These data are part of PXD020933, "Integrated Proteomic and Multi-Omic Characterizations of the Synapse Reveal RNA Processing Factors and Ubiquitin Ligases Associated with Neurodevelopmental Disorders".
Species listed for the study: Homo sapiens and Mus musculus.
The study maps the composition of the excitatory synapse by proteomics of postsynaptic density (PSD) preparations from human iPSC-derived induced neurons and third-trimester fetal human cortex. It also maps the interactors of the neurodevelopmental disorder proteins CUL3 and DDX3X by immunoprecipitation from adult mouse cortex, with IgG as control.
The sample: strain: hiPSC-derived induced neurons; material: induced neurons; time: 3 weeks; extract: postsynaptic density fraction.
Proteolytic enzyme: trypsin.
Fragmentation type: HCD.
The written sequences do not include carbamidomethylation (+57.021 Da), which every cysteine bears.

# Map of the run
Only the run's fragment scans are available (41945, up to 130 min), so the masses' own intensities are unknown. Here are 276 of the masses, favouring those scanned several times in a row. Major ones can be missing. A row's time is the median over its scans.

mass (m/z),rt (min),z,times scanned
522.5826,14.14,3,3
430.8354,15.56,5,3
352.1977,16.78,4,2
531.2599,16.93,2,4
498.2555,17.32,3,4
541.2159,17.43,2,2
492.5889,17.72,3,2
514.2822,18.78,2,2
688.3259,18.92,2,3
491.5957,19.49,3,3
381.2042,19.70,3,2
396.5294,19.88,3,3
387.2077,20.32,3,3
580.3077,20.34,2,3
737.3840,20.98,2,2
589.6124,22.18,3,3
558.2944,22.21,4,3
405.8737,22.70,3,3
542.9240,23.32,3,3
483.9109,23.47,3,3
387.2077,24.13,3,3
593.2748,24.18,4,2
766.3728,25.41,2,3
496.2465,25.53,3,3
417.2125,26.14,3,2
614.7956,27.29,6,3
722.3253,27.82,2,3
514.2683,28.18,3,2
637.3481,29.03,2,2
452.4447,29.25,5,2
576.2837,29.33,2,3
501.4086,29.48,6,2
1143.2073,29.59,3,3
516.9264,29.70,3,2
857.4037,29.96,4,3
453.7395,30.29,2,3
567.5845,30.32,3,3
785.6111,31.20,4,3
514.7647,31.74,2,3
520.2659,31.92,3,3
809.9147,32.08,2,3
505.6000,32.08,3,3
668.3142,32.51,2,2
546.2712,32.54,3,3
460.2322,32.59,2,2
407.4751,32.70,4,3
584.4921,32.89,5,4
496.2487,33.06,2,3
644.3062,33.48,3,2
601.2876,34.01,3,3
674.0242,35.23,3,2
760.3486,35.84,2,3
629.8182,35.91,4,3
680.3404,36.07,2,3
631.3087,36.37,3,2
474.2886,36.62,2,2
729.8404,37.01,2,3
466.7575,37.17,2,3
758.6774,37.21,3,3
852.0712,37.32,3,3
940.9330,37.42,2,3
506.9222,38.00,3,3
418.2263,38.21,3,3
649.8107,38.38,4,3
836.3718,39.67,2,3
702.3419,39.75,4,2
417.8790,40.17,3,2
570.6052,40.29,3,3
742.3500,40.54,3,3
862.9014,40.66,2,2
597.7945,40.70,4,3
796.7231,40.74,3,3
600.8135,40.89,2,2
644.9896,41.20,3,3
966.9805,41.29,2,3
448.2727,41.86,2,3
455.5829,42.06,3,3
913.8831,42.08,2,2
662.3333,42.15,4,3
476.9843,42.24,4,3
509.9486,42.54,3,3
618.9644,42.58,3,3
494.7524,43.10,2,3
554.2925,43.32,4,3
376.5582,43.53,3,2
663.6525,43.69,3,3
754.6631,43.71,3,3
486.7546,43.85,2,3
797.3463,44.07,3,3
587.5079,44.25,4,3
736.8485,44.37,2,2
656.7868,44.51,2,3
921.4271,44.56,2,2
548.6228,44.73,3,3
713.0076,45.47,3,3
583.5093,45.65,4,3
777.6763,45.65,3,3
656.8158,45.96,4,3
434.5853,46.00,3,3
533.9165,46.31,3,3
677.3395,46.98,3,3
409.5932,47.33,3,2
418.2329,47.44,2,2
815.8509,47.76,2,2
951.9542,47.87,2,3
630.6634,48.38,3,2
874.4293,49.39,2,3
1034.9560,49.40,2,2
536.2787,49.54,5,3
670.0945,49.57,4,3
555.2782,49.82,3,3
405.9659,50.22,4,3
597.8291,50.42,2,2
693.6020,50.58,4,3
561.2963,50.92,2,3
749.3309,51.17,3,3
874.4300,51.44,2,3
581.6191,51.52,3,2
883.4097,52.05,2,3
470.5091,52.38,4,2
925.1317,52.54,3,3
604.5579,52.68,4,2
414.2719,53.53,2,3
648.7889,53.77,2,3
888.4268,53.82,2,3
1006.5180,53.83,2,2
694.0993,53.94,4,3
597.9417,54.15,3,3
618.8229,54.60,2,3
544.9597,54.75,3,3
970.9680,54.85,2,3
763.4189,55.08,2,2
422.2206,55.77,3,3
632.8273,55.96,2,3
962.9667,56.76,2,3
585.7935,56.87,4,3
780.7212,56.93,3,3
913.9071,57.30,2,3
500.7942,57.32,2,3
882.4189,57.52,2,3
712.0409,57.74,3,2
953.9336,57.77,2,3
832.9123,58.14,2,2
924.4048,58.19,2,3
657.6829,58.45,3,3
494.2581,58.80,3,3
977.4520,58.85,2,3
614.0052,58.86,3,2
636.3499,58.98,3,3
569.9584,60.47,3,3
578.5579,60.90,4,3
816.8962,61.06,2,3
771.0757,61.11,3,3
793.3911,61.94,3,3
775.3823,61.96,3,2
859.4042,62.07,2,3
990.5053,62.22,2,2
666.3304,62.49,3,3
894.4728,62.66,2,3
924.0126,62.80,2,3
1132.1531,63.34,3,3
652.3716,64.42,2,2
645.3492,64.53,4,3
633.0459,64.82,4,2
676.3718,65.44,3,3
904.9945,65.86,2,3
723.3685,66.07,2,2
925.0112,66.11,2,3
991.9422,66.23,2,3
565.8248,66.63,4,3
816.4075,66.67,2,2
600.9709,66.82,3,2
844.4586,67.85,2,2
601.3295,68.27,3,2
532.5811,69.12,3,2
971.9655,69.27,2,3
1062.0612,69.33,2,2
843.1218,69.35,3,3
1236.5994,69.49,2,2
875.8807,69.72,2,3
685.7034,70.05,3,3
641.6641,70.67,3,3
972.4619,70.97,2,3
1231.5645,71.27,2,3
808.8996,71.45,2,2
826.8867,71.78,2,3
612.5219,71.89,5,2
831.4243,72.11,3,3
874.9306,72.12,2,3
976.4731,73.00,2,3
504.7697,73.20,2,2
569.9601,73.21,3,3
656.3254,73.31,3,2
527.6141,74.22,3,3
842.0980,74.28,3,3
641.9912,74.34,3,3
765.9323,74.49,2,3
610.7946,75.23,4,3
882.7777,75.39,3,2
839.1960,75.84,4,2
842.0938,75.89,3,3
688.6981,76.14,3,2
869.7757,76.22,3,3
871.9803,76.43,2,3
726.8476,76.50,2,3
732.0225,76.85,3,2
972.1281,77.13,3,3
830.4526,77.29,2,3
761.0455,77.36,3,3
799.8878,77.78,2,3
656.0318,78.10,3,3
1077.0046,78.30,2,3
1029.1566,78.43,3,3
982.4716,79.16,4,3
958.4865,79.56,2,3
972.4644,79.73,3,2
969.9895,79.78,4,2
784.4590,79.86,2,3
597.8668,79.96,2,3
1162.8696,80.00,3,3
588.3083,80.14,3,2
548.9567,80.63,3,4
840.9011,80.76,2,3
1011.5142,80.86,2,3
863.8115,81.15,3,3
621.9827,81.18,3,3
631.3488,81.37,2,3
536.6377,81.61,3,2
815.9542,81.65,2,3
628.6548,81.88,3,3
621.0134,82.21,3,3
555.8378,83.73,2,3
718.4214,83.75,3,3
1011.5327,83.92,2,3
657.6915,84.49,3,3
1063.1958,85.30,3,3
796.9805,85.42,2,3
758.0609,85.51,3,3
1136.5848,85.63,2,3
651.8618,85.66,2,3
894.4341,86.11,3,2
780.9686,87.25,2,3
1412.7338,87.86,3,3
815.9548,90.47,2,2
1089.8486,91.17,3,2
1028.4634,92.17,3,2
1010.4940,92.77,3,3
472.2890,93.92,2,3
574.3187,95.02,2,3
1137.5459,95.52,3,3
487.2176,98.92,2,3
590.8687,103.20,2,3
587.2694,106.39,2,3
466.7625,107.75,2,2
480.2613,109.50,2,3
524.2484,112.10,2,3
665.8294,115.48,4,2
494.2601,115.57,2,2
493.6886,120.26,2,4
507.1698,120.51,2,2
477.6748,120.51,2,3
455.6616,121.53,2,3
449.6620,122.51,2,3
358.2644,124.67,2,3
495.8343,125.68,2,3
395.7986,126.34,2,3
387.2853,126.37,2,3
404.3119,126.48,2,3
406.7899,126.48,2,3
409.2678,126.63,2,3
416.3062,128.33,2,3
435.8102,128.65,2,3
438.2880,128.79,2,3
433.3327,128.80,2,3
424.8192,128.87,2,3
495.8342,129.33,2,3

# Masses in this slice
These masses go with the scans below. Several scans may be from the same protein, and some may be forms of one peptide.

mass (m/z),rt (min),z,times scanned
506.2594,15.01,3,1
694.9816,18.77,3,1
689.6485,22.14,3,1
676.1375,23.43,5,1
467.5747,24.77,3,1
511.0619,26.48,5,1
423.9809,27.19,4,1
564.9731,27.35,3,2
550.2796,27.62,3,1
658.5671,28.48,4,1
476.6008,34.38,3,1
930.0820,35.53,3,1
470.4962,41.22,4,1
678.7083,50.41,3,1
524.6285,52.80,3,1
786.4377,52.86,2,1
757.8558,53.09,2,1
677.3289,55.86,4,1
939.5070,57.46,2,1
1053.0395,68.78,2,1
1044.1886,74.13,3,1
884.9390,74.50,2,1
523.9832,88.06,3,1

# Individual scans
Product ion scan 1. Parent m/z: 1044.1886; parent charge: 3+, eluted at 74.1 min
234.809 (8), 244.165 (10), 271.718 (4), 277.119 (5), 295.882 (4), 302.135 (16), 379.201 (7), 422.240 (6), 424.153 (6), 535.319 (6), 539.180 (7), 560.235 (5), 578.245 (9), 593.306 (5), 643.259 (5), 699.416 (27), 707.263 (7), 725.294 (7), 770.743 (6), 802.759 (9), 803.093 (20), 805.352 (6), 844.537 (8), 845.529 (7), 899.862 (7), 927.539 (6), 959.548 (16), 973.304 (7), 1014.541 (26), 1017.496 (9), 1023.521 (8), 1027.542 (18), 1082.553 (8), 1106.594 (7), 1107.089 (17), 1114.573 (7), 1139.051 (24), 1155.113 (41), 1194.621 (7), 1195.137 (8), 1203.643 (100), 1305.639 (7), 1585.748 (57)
Fragment matches: 1203.643 (y24 2+); 1155.113 (y23 2+); 1014.541 (y20 2+); 1027.542 (y11); 1107.089 (y22 2+ isotope); 302.135 (b3); 244.165 (y2); 578.245 (b5); 1194.621 (y24-H2O 2+); 1106.594 (y22 2+); 539.180 (internal-DFEM(ox)); 1114.573 (y12); 707.263 (b6-H2O); 379.201 (internal-PPPS); 424.153 (internal-FEM(ox)); 422.240 (internal-PPLN); 560.235 (b5-H2O); 277.119 (internal-FE)
Plausible peptides:
#1 SVDFEM(ox)PPPSPPLNLHELSGPAEGASLTPK (probable)
From: SRC kinase signaling inhibitor 1 (SRCIN1, Q9C0H9)

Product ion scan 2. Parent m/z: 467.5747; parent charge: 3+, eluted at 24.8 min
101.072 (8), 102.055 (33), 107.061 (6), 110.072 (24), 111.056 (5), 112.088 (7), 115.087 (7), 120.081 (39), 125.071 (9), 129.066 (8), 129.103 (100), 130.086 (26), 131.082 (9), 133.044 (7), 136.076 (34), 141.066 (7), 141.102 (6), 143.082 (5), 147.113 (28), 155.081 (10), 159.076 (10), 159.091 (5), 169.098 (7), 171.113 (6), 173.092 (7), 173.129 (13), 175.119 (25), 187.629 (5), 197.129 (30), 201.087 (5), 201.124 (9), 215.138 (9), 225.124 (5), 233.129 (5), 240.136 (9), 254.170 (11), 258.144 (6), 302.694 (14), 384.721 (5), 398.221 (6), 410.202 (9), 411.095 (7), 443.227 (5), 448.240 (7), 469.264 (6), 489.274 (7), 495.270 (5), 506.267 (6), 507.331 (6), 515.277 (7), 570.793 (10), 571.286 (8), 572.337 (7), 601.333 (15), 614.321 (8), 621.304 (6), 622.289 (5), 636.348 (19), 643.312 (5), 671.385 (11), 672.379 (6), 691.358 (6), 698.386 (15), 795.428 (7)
Fragment matches: 129.103 (y1-H2O); 102.055 (a1); 147.113 (y1); 130.086 (y1-NH3); 110.072 (immonium H); 636.348 (y10 2+); 570.793 (y9-H2O 2+); 215.138 (a2); 571.286 (y9-NH3 2+); 515.277 (y8 2+); 506.267 (y8-H2O 2+); 225.124 (b2-H2O)
Plausible peptides:
#1 ELEEKVM(ox)ELHK (probable)
From: Protein 4.1 (EPB41, P11171)

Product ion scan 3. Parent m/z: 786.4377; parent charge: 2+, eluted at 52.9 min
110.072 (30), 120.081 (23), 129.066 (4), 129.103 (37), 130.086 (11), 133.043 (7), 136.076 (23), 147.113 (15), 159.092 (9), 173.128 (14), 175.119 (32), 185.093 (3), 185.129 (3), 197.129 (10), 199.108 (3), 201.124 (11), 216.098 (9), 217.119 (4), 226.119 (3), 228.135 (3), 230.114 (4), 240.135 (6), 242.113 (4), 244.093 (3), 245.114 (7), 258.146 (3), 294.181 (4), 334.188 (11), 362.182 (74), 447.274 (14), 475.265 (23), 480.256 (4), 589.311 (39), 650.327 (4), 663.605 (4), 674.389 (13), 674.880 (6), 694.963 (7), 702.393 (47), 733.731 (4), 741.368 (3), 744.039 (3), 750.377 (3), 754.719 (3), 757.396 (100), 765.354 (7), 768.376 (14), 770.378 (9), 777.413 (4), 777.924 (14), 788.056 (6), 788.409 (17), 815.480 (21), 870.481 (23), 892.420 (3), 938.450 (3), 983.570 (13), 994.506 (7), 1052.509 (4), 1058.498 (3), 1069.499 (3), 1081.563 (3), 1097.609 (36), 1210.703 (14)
Fragment matches: 757.396 (b7); 702.393 (y5); 589.311 (y4); 175.119 (y1); 120.081 (immonium F); 870.481 (b8); 815.480 (y6); 777.924 (prec-NH3 2+); 983.570 (b9); 185.093 (b2)
Plausible peptides:
#1 SPRPFATLLEERR (probable)
From: Uncharacterized protein (2410022M11Rik, Q9CRH7, Mus musculus)

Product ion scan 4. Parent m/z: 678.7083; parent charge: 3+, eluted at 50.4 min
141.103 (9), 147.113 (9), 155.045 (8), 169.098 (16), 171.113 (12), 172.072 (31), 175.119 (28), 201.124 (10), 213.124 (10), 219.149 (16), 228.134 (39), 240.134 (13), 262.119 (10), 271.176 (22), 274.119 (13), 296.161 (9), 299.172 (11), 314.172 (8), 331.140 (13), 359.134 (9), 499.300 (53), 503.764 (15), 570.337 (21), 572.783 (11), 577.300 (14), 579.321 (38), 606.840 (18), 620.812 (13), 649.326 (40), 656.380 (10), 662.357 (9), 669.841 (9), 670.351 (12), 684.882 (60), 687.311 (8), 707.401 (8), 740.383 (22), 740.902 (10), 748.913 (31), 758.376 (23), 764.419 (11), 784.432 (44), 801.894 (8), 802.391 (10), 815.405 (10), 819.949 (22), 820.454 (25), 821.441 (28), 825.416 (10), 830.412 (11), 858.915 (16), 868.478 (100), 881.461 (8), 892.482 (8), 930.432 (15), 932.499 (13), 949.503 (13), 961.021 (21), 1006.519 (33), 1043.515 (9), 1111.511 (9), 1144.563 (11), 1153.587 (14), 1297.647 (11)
Fragment matches: 868.478 (y17 2+); 684.882 (y13 2+); 784.432 (y15 2+); 649.326 (b8-NH3); 228.134 (b3); 748.913 (y14 2+); 175.119 (y1); 820.454 (y16 2+ isotope); 819.949 (y16 2+); 271.176 (a4); 961.021 (y20 2+); 606.840 (y11 2+); 169.098 (internal-AP); 240.134 (internal-APA); 932.499 (y19 2+); 171.113 (b2); 299.172 (b4); 656.380 (y12 2+); 141.103 (internal-AP-CO)
Plausible peptides:
#1 LGGAPAAQGVSPSPSAILERR (confident)
From: SRC kinase signaling inhibitor 1 (SRCIN1, Q9C0H9)
Apparently also in the isolation window: GNFGGSFAGSFGGAGGHAPGVAR, charge 3, m/z 678.99; its peaks: 172.072 (b2); 499.300 (y5); 570.337 (y6); 764.419 (y8); 821.441 (y9); 892.482 (y10); 949.503 (y11); 1006.519 (y12); 1153.587 (y13); 1297.647 (y15)

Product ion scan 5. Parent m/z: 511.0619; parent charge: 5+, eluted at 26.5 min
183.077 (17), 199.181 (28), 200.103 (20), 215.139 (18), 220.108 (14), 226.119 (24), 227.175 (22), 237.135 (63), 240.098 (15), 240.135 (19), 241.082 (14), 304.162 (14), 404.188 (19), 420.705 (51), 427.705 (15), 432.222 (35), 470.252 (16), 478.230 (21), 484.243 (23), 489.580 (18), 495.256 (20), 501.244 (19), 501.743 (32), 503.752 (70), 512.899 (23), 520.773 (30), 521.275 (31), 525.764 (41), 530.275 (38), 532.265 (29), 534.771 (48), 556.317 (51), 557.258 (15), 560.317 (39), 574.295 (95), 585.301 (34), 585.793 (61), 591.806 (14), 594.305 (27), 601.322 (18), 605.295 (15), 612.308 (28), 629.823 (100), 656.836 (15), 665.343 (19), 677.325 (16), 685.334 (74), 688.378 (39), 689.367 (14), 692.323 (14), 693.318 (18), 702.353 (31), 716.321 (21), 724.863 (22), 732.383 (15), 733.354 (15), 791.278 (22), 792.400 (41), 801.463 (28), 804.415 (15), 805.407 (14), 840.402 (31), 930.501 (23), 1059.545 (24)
Fragment matches: 629.823 (y10 2+); 574.295 (b11-H2O 2+); 685.334 (y11-NH3 2+); 237.135 (b2); 585.793 (y9-NH3 2+); 534.771 (b10 2+); 525.764 (b10-H2O 2+); 560.317 (y4); 688.378 (y5); 530.275 (y8 2+); 432.222 (y3); 585.301 (y9-H2O 2+); 521.275 (y8-H2O 2+); 801.463 (y6); 594.305 (y9 2+); 1059.545 (y8); 226.119 (internal-PQ); 930.501 (y7); 484.243 (b9 2+); 200.103 (internal-QA); 495.256 (y12 3+); 215.139 (internal-IT); 427.705 (b8 2+); 304.162 (y2)
Plausible peptides:
#1 VHSESDKAITPQAQEELQKQER (confident)
From: A-kinase anchor protein 12 (AKAP12, Q02952)

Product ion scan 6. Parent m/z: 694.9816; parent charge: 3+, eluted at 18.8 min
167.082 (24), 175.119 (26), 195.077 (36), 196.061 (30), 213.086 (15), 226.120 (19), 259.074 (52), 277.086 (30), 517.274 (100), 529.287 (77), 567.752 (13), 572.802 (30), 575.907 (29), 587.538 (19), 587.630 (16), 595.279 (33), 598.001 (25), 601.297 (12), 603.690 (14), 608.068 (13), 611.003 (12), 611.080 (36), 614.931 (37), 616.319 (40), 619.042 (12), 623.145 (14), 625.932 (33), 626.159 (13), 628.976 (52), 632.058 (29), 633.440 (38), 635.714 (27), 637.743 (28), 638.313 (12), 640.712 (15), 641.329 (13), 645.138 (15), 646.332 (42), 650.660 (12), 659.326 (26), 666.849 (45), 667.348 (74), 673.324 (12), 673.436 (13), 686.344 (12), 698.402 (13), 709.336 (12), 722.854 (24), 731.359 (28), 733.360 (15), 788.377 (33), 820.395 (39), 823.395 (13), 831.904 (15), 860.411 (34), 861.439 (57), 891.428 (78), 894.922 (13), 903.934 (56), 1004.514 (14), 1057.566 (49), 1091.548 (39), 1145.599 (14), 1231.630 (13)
Fragment matches: 517.274 (y5); 529.287 (y10 2+); 861.439 (y8); 903.934 (y18 2+); 259.074 (b2-H2O); 1057.566 (y10); 666.849 (y13 2+); 616.319 (y12 2+); 860.411 (y17 2+); 788.377 (y15 2+); 572.802 (y11 2+); 277.086 (b2); 731.359 (y14 2+); 175.119 (y1); 722.854 (y14-NH3 2+); 213.086 (b2-CH4SO); 831.904 (y16 2+); 1231.630 (y12); 823.395 (y16-NH3 2+); 894.922 (y18-H2O 2+)
Plausible peptides:
#1 EM(ox)SGSNETSSPVSEKPSASR (confident)
From: SRC kinase signaling inhibitor 1 (SRCIN1, Q9C0H9)

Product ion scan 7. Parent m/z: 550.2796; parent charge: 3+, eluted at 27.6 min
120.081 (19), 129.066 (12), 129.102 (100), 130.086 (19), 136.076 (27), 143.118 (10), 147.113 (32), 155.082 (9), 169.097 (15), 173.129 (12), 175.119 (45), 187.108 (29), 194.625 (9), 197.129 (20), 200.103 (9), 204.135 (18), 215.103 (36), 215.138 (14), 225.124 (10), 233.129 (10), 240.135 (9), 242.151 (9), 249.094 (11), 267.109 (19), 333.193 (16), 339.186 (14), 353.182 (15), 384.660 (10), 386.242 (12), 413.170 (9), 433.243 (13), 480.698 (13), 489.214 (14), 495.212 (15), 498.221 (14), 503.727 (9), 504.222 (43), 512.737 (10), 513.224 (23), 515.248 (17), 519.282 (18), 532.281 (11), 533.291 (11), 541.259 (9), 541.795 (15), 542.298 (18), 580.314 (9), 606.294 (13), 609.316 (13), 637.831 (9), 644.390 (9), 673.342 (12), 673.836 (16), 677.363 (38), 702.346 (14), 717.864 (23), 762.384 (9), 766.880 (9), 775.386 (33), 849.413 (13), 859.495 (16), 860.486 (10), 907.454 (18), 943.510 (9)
Fragment matches: 129.102 (y1-H2O); 677.363 (y6); 215.103 (b2); 775.386 (y14 2+); 147.113 (y1); 187.108 (a2); 717.864 (y13 2+); 120.081 (immonium F); 130.086 (y1-NH3); 907.454 (y8); 204.135 (y2); 673.836 (y12-NH3 2+); 339.186 (y6 2+); 433.243 (y4); 609.316 (y11-H2O 2+); 673.342 (y12-H2O 2+); 580.314 (y5)
Plausible peptides:
#1 VDAQEAKTEPFTQGK (confident)
From: A-kinase anchor protein 12 (AKAP12, Q02952)

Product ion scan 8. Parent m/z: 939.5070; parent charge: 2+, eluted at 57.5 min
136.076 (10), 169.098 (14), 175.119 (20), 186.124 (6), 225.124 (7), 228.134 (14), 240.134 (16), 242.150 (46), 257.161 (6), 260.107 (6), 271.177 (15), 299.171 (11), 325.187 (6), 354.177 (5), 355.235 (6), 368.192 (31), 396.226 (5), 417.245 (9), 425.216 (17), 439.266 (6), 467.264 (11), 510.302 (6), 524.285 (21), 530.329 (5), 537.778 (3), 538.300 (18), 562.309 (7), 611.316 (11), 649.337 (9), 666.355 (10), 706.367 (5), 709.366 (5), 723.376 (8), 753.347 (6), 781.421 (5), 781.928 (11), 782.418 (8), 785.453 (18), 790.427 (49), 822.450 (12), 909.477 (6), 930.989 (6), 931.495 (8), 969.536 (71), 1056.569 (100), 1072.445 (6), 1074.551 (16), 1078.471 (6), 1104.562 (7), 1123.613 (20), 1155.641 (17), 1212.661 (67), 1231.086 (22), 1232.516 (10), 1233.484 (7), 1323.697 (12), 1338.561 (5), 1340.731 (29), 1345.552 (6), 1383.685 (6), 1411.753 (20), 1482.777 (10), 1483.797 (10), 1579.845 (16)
Relative to scan 4, this peptide measures about 156.10 Da lighter. Shared peaks include scan 4's b3, b4 and y1. Moved by the same mass, divided by the ion's charge: that scan's y17 2+ to 790.427 (y16 2+ here).
Fragment matches: 1056.569 (y10); 969.536 (y9); 1212.661 (y12); 790.427 (y16 2+); 368.192 (internal-PAAQ); 1340.731 (y13); 524.285 (internal-PAAQGV); 175.119 (y1); 1411.753 (y14); 538.300 (b7); 785.453 (y7); 425.216 (internal-PAAQG); 1155.641 (y11); 240.134 (internal-APA); 1579.845 (y16); 271.177 (a4); 169.098 (internal-AP); 228.134 (b3); 1323.697 (y13-NH3); 822.450 (b10); 299.171 (b4); 467.264 (b6); 1482.777 (y15); 666.355 (b8); 417.245 (y3); 649.337 (b8-NH3); 723.376 (b9); 931.495 (prec-NH3 2+ isotope); 439.266 (a6); 510.302 (a7); 930.989 (prec-NH3 2+); 909.477 (b11); 781.421 (y16-H2O 2+); 530.329 (y4); 396.226 (b5)
Plausible peptides:
#1 LGGAPAAQGVSPSPSAILER (confident)
From: SRC kinase signaling inhibitor 1 (SRCIN1, Q9C0H9)

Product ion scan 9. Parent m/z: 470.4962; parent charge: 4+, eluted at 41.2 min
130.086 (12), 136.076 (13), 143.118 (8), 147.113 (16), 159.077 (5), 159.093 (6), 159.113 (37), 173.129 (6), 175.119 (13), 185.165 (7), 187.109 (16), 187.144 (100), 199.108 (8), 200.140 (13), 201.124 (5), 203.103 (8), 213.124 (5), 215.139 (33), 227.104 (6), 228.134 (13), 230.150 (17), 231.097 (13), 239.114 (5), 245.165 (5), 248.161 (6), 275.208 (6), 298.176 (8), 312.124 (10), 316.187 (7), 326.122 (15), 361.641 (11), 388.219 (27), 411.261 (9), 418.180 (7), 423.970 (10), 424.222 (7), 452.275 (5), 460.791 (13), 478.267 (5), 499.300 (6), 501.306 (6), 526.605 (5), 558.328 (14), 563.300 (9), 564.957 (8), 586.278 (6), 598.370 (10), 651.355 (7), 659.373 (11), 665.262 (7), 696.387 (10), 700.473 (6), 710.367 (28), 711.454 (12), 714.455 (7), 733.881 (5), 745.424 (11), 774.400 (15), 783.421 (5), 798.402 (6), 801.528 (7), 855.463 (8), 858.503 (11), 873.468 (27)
Fragment matches: 159.113 (a2); 147.113 (y1); 187.109 (b2); 130.086 (y1-NH3); 745.424 (y6); 858.503 (y7); 423.970 (y15 4+); 564.957 (y15 3+); 424.222 (y15 4+ isotope); 798.402 (y14 2+); 733.881 (y13 2+)
Plausible peptides:
#1 SVPEDDGHALLAERIEK (probable)
From: A-kinase anchor protein 12 (AKAP12, Q02952)

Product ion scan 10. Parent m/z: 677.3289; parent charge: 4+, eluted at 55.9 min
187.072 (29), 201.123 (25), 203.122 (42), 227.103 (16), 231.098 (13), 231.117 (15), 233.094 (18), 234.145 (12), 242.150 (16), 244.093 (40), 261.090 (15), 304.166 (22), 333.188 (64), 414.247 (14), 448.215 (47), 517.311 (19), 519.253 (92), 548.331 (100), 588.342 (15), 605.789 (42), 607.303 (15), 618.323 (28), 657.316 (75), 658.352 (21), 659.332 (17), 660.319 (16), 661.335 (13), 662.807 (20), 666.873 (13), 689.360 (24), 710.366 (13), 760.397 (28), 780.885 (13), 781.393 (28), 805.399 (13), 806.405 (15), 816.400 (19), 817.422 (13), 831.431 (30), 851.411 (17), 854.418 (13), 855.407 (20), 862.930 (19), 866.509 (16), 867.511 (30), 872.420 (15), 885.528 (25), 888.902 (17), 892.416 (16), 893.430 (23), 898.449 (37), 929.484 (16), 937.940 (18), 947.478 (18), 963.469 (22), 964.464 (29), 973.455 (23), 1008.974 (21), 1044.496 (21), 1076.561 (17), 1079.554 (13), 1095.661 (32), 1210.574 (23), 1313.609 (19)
Fragment matches: 519.253 (y5); 333.188 (y3); 448.215 (y4); 244.093 (internal-ADG); 831.431 (y9); 964.464 (b18-H2O 2+); 760.397 (y8); 618.323 (y6); 689.360 (y7); 973.455 (b18 2+); 1044.496 (b20 2+); 1008.974 (b19 2+); 816.400 (b8); 937.940 (b17 2+); 888.902 (y17 2+); 929.484 (b9); 242.150 (internal-AAV); 872.420 (b16 2+)
Plausible peptides:
#1 AATEVSKELSESQVHM(ox)MAAAVADGTR selected as M+1 (likely)
#2 AATEVSKELSESQVHMM(ox)AAAVADGTR selected as M+1 (unlikely)
From: A-kinase anchor protein 12 (AKAP12, Q02952)

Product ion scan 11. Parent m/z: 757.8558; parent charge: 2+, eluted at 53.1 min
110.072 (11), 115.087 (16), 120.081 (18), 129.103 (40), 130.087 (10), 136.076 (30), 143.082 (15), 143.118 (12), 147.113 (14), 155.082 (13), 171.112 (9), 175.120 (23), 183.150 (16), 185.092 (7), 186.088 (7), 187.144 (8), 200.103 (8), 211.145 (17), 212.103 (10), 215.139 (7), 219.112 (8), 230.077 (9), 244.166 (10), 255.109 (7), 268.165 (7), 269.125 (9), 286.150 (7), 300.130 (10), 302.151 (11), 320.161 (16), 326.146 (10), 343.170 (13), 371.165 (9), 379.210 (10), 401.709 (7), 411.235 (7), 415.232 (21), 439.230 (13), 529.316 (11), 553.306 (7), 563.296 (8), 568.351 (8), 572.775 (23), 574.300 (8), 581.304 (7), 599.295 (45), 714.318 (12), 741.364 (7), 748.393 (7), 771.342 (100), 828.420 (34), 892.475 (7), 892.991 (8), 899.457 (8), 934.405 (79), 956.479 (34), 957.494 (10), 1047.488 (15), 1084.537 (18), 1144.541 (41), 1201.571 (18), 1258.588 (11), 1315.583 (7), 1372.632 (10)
Fragment matches: 771.342 (y7); 934.405 (y8); 599.295 (y5); 1144.541 (y10); 136.076 (immonium Y); 175.120 (y1); 572.775 (y10 2+); 120.081 (immonium F); 1201.571 (y11); 211.145 (internal-PL); 115.087 (a2); 183.150 (internal-PL-CO); 1047.488 (y9); 143.082 (b2); 343.170 (a6); 155.082 (internal-GP); 714.318 (y6); 1258.588 (y12); 379.210 (y3); 212.103 (internal-GGP); 1372.632 (y14); 269.125 (internal-GGGP); 371.165 (b6); 230.077 (internal-GDG); 563.296 (b8-H2O); 200.103 (b3); 581.304 (b8); 553.306 (a8); 186.088 (internal-AGG); 268.165 (internal-GPL)
Plausible peptides:
#1 AAGGGGPLYGDGYGFR (confident)
From: SRC kinase signaling inhibitor 1 (SRCIN1, Q9C0H9)

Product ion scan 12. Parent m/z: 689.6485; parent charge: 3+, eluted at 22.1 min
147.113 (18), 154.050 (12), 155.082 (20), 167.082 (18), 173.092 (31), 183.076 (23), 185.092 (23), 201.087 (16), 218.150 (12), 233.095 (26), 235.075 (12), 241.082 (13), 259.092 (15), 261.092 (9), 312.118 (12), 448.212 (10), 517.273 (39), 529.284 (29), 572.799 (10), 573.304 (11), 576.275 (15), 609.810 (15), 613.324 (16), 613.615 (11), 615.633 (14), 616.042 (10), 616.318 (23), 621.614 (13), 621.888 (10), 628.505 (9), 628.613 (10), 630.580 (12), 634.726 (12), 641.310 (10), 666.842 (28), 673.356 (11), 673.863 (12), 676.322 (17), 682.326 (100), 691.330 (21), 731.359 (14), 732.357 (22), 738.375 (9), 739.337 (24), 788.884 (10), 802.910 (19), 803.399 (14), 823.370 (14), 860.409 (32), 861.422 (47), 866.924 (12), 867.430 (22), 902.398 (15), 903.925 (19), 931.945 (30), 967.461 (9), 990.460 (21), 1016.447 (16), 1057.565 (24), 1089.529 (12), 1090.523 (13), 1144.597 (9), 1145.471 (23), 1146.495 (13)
Compared with scan 6, this peptide measures about 16.00 Da lighter. Shared peaks include that scan's y10, y10 2+, y11 2+, y12 2+, y13 2+, y14 2+, y17 2+ and y18 2+. Shifted by that mass: that scan's b2 to 261.092.
Fragment matches: 517.273 (y5); 860.409 (y17 2+); 529.284 (y10 2+); 666.842 (y13 2+); 233.095 (a2); 1057.565 (y10); 616.318 (y12 2+); 903.925 (y18 2+); 731.359 (y14 2+); 573.304 (y11 2+ isotope); 572.799 (y11 2+); 1144.597 (y11); 261.092 (b2)
Plausible peptides:
#1 EMSGSNETSSPVSEKPSASR (probable)
From: SRC kinase signaling inhibitor 1 (SRCIN1, Q9C0H9)

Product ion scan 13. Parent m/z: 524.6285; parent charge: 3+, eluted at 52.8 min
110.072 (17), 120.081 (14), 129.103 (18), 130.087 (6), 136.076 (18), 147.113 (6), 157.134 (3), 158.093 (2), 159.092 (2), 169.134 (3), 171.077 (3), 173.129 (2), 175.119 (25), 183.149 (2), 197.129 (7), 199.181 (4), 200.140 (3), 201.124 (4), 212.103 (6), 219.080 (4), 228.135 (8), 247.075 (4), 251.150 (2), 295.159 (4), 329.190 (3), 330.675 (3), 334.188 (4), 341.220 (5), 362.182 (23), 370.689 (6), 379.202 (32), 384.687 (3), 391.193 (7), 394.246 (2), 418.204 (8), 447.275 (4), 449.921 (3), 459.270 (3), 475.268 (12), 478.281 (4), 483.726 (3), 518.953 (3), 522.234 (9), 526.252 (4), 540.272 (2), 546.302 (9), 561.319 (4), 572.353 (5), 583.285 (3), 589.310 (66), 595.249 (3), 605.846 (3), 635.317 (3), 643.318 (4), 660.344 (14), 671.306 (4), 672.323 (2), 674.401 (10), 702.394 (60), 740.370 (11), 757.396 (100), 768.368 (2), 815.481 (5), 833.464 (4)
The same neutral mass as scan 3, in a different charge state and at about the same time. Shared peaks include scan 3's b7, y1, y4, y5 and y6.
Fragment matches: 757.396 (b7); 589.310 (y4); 702.394 (y5); 379.202 (b7 2+); 175.119 (y1); 120.081 (immonium F); 740.370 (b7-NH3); 370.689 (b7-NH3 2+); 815.481 (y6); 295.159 (y4 2+); 518.953 (prec-NH3 3+); 158.093 (y1-NH3)
Plausible peptides:
#1 SPRPFATLLEERR (possible)
From: Uncharacterized protein (2410022M11Rik, Q9CRH7, Mus musculus), if the peptide is right

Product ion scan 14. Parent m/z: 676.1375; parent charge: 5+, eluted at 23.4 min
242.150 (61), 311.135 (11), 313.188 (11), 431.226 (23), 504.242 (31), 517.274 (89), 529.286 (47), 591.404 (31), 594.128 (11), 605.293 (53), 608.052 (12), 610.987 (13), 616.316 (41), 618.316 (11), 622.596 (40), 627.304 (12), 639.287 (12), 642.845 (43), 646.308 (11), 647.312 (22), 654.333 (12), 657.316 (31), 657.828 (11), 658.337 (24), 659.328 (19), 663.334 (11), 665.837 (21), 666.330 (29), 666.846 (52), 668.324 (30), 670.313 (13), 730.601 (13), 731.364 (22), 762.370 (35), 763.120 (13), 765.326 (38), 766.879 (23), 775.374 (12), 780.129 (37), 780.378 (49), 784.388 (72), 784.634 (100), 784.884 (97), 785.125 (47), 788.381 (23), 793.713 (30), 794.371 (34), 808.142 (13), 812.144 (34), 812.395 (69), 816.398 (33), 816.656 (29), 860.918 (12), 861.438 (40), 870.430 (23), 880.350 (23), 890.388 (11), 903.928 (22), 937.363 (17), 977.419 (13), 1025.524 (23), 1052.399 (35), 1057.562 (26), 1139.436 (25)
Fragment matches: 517.274 (y5); 242.150 (b2); 666.846 (y13 2+); 529.286 (y10 2+); 616.316 (y12 2+); 861.438 (y8); 793.713 (y23 3+); 1057.562 (y10); 788.381 (y15 2+); 431.226 (y8 2+); 731.364 (y14 2+); 903.928 (y18 2+); 313.188 (b3)
Plausible peptides:
#1 IQAQQQATKPSKEMSGSNETSSPVSEKPSASR selected as M+1 (likely)
From: SRC kinase signaling inhibitor 1 (SRCIN1, Q9C0H9), if the peptide is right

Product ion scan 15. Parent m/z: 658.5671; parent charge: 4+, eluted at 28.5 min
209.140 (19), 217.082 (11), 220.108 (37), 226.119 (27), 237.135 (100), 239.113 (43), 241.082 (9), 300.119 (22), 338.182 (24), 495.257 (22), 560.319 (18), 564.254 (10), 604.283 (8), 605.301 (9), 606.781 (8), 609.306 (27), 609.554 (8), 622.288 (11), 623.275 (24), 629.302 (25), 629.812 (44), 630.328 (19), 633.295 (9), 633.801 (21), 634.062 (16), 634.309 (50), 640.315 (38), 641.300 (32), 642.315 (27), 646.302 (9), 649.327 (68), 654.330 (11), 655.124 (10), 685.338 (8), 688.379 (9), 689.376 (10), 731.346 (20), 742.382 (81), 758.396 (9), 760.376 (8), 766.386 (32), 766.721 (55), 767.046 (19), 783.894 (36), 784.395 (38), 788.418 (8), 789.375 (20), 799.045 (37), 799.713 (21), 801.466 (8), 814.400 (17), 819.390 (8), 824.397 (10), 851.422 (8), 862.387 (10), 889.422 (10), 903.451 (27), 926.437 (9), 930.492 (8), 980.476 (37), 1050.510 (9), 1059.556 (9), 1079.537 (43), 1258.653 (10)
Relative to scan 5, this peptide measures about 79.97 Da heavier. Shared peaks include that scan's b2, y4, y5, y6, y7, y8, y10 2+ and y12 3+.
Fragment matches: 237.135 (b2); 742.382 (y12 2+); 629.812 (y10 2+); 784.395 (y13-H3PO4 2+ isotope); 980.476 (y16-NH3 2+); 799.045 (y20 3+); 783.894 (y13-H3PO4 2+); 623.275 (b11 2+); 495.257 (y12 3+); 633.801 (y21 4+); 209.140 (a2); 560.319 (y4); 634.062 (prec-H3PO4 4+); 1258.653 (y10); 889.422 (y14 2+); 688.379 (y5); 1050.510 (b10-H3PO4); 1059.556 (y8); 685.338 (y11-NH3 2+); 801.466 (y6); 930.492 (y7)
Plausible peptides:
#1 VHSESDKAIT(ph)PQAQEELQKQER (likely)
#2 VHSES(ph)DKAITPQAQEELQKQER (unlikely)
#3 VHS(ph)ESDKAITPQAQEELQKQER (unlikely)
From: A-kinase anchor protein 12 (AKAP12, Q02952)

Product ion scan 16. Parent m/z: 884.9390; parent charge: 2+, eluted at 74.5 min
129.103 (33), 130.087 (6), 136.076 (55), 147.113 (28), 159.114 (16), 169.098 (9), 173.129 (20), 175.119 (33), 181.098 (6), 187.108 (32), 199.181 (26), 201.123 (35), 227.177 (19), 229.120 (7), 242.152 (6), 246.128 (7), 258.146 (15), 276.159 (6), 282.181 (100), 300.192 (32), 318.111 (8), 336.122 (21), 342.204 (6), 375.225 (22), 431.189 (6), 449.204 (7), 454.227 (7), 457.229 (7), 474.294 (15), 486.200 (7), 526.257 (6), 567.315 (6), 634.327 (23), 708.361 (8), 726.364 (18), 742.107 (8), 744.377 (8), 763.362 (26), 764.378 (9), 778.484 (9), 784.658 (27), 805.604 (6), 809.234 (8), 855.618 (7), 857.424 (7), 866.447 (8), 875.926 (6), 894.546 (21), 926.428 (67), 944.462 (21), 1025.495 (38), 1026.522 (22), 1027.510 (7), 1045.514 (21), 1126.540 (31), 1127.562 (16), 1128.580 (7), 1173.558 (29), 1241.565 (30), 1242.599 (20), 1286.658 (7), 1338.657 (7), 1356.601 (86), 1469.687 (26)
Fragment matches: 282.181 (b3-H2O); 1356.601 (y11); 926.428 (y7); 136.076 (immonium Y); 1025.495 (y8); 201.123 (internal-SL); 129.103 (y1-H2O); 187.108 (b2); 300.192 (b3); 1126.540 (y9); 1241.565 (y10); 147.113 (y1); 1469.687 (y12); 763.362 (y6); 199.181 (internal-LL-CO); 634.327 (y5); 375.225 (y3); 173.129 (internal-SL-CO); 227.177 (internal-LL); 726.364 (b7-H2O); 159.114 (a2); 258.146 (y2-H2O); 474.294 (y4); 169.098 (b2-H2O); 744.377 (b7); 229.120 (internal-LD); 457.229 (internal-LLDD); 276.159 (y2); 875.926 (prec-H2O 2+); 130.087 (y1-NH3); 342.204 (internal-LLD)
Plausible peptides:
#1 VSLLDDTVYECVVEK (confident)
From: Protein 4.1 (EPB41, P11171)

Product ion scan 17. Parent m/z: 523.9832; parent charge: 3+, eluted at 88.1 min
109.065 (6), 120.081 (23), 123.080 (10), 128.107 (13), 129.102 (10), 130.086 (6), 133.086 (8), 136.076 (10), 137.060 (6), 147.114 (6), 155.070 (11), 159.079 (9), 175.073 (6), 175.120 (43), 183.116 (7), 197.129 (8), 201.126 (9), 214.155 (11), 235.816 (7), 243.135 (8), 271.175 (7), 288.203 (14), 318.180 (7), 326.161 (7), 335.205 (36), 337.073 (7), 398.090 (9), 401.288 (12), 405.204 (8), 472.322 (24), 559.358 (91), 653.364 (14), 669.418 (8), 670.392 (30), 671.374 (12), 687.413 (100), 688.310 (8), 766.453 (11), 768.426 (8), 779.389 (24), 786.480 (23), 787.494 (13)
Fragment matches: 687.413 (y6); 559.358 (y5); 175.120 (y1); 335.205 (y6-H2O 2+); 670.392 (y6-NH3); 472.322 (y4); 786.480 (y7); 288.203 (y2); 653.364 (b7-H2O); 671.374 (b7); 401.288 (y3); 766.453 (b8-H2O); 214.155 (a2); 201.126 (internal-SL); 271.175 (y2-NH3)
Plausible peptides:
#1 QIASLTGLVQSALLR (confident)
From: SRC kinase signaling inhibitor 1 (SRCIN1, Q9C0H9)

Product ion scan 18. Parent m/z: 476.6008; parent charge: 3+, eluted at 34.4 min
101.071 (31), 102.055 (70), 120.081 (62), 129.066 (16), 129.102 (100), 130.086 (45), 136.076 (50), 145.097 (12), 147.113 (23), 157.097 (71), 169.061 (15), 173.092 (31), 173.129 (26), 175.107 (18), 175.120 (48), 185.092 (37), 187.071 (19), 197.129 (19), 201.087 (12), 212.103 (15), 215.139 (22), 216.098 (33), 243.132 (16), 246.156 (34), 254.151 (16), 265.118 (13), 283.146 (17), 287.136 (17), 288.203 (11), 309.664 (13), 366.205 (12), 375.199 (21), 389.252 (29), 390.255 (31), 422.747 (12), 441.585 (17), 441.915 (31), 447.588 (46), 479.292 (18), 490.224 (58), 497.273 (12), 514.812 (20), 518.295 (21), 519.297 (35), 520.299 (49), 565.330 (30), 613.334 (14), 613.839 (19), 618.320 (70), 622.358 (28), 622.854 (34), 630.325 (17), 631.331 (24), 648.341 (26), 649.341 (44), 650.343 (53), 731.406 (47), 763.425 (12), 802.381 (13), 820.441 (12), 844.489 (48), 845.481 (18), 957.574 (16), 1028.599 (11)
Fragment matches: 157.097 (a2); 618.320 (y5); 102.055 (immonium E); 490.224 (y4); 175.120 (y1); 844.489 (y7); 731.406 (y6); 447.588 (y12 3+); 185.092 (b2); 622.854 (y11 2+ isotope); 246.156 (y2); 565.330 (y10 2+); 622.358 (y11 2+); 518.295 (b10-H2O 2+); 375.199 (y3); 514.812 (y9 2+); 613.839 (y11-NH3 2+); 479.292 (y8 2+); 287.136 (internal-NTA); 957.574 (y8); 309.664 (y5 2+); 422.747 (y7 2+); 366.205 (y6 2+); 497.273 (internal-PNTAI); 1028.599 (y9)
Plausible peptides:
#1 SPNTAILIKDEAR (confident)
From: SRC kinase signaling inhibitor 1 (SRCIN1, Q9C0H9)

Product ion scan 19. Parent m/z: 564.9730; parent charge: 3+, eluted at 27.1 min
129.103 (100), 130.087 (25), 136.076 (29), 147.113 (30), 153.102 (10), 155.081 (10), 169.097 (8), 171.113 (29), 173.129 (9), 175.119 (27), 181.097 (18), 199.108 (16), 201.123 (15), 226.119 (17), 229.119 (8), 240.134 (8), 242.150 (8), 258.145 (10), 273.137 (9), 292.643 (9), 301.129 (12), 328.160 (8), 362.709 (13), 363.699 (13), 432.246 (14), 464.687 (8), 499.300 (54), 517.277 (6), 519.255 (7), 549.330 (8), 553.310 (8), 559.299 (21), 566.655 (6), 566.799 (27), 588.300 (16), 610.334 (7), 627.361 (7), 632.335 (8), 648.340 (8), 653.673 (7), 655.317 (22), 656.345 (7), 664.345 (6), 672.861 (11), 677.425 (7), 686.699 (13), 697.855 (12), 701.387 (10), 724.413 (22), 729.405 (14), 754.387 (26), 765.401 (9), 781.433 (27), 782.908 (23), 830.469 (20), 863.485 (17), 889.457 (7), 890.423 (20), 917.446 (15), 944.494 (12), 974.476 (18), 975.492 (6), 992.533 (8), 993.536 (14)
Fragment matches: 129.103 (y1-H2O); 147.113 (y1); 130.087 (y1-NH3); 782.908 (y15 2+); 559.299 (prec-NH3 3+); 863.485 (y8); 588.300 (b6); 432.246 (y8 2+); 697.855 (y13 2+); 258.145 (internal-GLS); 701.387 (b7); 549.330 (y5); 553.310 (y10 2+); 169.097 (b2-NH3); 240.134 (internal-GLS-H2O); 992.533 (y9); 677.425 (y6); 975.492 (y9-NH3)
Plausible peptides:
#1 KGLSSDLEGEKTTSLK (confident)
From: A-kinase anchor protein 12 (AKAP12, Q02952)

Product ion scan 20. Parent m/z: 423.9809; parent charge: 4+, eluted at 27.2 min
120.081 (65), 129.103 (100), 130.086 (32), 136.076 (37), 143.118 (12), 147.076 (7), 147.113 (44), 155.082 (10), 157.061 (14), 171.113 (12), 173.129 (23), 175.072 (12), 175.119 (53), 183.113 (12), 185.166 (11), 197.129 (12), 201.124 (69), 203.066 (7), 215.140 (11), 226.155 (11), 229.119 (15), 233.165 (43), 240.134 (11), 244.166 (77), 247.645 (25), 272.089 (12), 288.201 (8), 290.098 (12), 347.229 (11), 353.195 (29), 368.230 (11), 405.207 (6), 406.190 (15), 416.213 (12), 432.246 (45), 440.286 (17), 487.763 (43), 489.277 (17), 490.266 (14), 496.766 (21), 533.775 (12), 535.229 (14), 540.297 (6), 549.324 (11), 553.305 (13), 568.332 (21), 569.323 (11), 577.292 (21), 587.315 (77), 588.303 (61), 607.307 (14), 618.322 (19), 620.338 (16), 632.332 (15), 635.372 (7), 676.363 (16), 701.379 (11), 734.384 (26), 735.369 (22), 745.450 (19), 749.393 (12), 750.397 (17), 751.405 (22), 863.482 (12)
The same neutral mass as scan 19, at another charge and at about the same time. The peaks in common include that scan's b6, b7, y1, y5, y8, y8 2+ and y10 2+.
Fragment matches: 129.103 (y1-H2O); 588.303 (b6); 432.246 (y8 2+); 147.113 (y1); 487.763 (y9-H2O 2+); 130.086 (y1-NH3); 496.766 (y9 2+); 553.305 (y10 2+); 863.482 (y8); 416.213 (internal-GEKT); 290.098 (internal-SSD); 272.089 (internal-SSD-H2O); 701.379 (b7); 549.324 (y5); 347.229 (y3); 368.230 (b4-H2O)
Plausible peptides:
#1 KGLSSDLEGEKTTSLK (probable)
From: A-kinase anchor protein 12 (AKAP12, Q02952)

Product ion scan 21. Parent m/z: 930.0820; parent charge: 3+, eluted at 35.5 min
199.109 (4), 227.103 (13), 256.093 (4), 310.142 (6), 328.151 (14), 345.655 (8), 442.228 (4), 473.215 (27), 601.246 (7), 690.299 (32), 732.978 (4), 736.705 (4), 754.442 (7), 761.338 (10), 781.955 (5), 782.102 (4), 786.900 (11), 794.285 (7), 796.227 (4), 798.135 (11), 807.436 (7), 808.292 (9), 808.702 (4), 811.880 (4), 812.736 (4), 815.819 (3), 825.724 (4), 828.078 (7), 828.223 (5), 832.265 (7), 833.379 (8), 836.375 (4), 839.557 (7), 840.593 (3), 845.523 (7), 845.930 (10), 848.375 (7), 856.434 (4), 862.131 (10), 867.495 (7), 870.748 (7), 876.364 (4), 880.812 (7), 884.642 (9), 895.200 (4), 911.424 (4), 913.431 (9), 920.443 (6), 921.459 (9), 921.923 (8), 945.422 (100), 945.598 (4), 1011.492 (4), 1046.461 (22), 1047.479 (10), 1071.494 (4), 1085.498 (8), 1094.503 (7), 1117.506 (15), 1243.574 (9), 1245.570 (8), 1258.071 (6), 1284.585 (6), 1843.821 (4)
Fragment matches: 945.422 (y10); 690.299 (y7); 473.215 (y10 2+); 1046.461 (y11); 1117.506 (y12); 328.151 (internal-PET); 227.103 (internal-EP); 761.338 (y8); 345.655 (y7 2+); 1245.570 (y14); 1085.498 (y23-H2O 2+); 601.246 (b6); 848.375 (y9); 1094.503 (y23 2+); 1258.071 (y26 2+); 1284.585 (b12); 310.142 (internal-PET-H2O); 199.109 (internal-TP); 442.228 (internal-PSEK); 1843.821 (b19); 256.093 (b3-H2O); 836.375 (b17 2+)
Plausible peptides:
#1 GSEPETPSEKIEGSN(deam)GAATPSAPCGSGGR (probable)
From: SRC kinase signaling inhibitor 1 (SRCIN1, Q9C0H9)

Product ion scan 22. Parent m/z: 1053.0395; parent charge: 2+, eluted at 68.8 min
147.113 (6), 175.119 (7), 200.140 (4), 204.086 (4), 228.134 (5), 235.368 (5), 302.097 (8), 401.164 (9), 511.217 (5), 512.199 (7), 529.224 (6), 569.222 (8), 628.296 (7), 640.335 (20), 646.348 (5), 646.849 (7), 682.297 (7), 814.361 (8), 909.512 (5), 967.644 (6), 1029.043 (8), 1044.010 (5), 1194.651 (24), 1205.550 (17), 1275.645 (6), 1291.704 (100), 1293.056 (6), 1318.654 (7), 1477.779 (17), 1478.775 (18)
Fragment matches: 1291.704 (y12); 1194.651 (y11); 1478.775 (y13 isotope); 1477.779 (y13); 401.164 (internal-VDEG); 302.097 (internal-DEG); 814.361 (b7); 628.296 (b6); 512.199 (b5-NH3); 646.849 (y12 2+ isotope); 529.224 (b5); 147.113 (y1); 511.217 (b5-H2O); 646.348 (y12 2+); 228.134 (b2); 200.140 (a2)
Plausible peptides:
#1 QVDEGVWPPPNNLLSQSPK (probable)
From: SRC kinase signaling inhibitor 1 (SRCIN1, Q9C0H9)

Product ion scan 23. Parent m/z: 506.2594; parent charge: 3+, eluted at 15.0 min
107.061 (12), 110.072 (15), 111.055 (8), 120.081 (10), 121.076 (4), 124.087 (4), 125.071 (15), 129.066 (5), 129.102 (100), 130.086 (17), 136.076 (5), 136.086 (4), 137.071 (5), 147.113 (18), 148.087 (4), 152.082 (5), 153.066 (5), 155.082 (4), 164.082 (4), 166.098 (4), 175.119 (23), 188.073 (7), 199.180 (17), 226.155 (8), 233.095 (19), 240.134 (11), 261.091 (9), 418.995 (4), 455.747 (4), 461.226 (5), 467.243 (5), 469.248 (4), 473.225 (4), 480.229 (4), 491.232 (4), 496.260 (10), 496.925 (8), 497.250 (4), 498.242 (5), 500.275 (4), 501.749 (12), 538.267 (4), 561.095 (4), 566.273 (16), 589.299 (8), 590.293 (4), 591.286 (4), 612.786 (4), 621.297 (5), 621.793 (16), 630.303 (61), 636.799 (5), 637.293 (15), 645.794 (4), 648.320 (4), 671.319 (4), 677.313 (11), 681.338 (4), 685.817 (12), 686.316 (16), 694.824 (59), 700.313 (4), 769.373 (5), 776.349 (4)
Fragment matches: none
Plausible peptides: unidentified

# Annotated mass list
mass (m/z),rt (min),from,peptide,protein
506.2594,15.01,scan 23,unknown,-
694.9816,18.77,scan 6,EM(ox)SGSNETSSPVSEKPSASR,SRCIN1
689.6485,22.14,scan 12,EMSGSNETSSPVSEKPSASR,SRCIN1
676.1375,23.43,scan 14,IQAQQQATKPSKEMSGSNETSSPVSEKPSASR selected as M+1 (uncertain),"SRCIN1, if the peptide is right"
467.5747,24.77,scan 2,ELEEKVM(ox)ELHK,EPB41
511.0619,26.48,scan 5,VHSESDKAITPQAQEELQKQER,AKAP12
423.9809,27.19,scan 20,KGLSSDLEGEKTTSLK,AKAP12
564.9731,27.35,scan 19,KGLSSDLEGEKTTSLK,AKAP12
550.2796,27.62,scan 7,VDAQEAKTEPFTQGK,AKAP12
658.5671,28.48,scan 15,VHSESDKAIT(ph)PQAQEELQKQER (site uncertain),AKAP12
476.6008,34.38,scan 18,SPNTAILIKDEAR,SRCIN1
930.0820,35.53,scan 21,GSEPETPSEKIEGSN(deam)GAATPSAPCGSGGR,SRCIN1
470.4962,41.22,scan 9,SVPEDDGHALLAERIEK,AKAP12
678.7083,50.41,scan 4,LGGAPAAQGVSPSPSAILERR,SRCIN1
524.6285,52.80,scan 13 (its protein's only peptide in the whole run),SPRPFATLLEERR (uncertain),"Uncharacterized protein (Q9CRH7), if the peptide is right (rests on one peptide)"
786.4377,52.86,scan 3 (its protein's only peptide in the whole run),SPRPFATLLEERR,Uncharacterized protein (Q9CRH7) (rests on one peptide)
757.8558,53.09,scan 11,AAGGGGPLYGDGYGFR,SRCIN1
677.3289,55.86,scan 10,AATEVSKELSESQVHM(ox)MAAAVADGTR selected as M+1 (site uncertain),AKAP12
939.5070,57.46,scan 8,LGGAPAAQGVSPSPSAILER,SRCIN1
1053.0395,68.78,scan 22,QVDEGVWPPPNNLLSQSPK,SRCIN1
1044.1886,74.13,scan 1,SVDFEM(ox)PPPSPPLNLHELSGPAEGASLTPK,SRCIN1
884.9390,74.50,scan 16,VSLLDDTVYECVVEK,EPB41
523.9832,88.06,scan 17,QIASLTGLVQSALLR,SRCIN1

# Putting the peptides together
- Scans 1, 4, 6, 8, 11, 12, 17, 18, 21 and 22: 9 peptides of SRC kinase signaling inhibitor 1 (SRCIN1, Q9C0H9). These scans cover residues 225-237, 352-372, 454-469, 576-619, 828-846, 857-886 and 1146-1165 of its 1183 residues. Scan 14 may belong here too.
- Scans 2 and 16: 2 peptides of Protein 4.1 (EPB41, P11171). These scans cover residues 214-228 and 362-372 of its 864 residues.
- Scans 5, 7, 9, 10, 15, 19 and 20: 5 peptides of A-kinase anchor protein 12 (AKAP12, Q02952). These scans cover residues 876-901, 1096-1110, 1494-1509, 1674-1690 and 1751-1772 of its 1782 residues.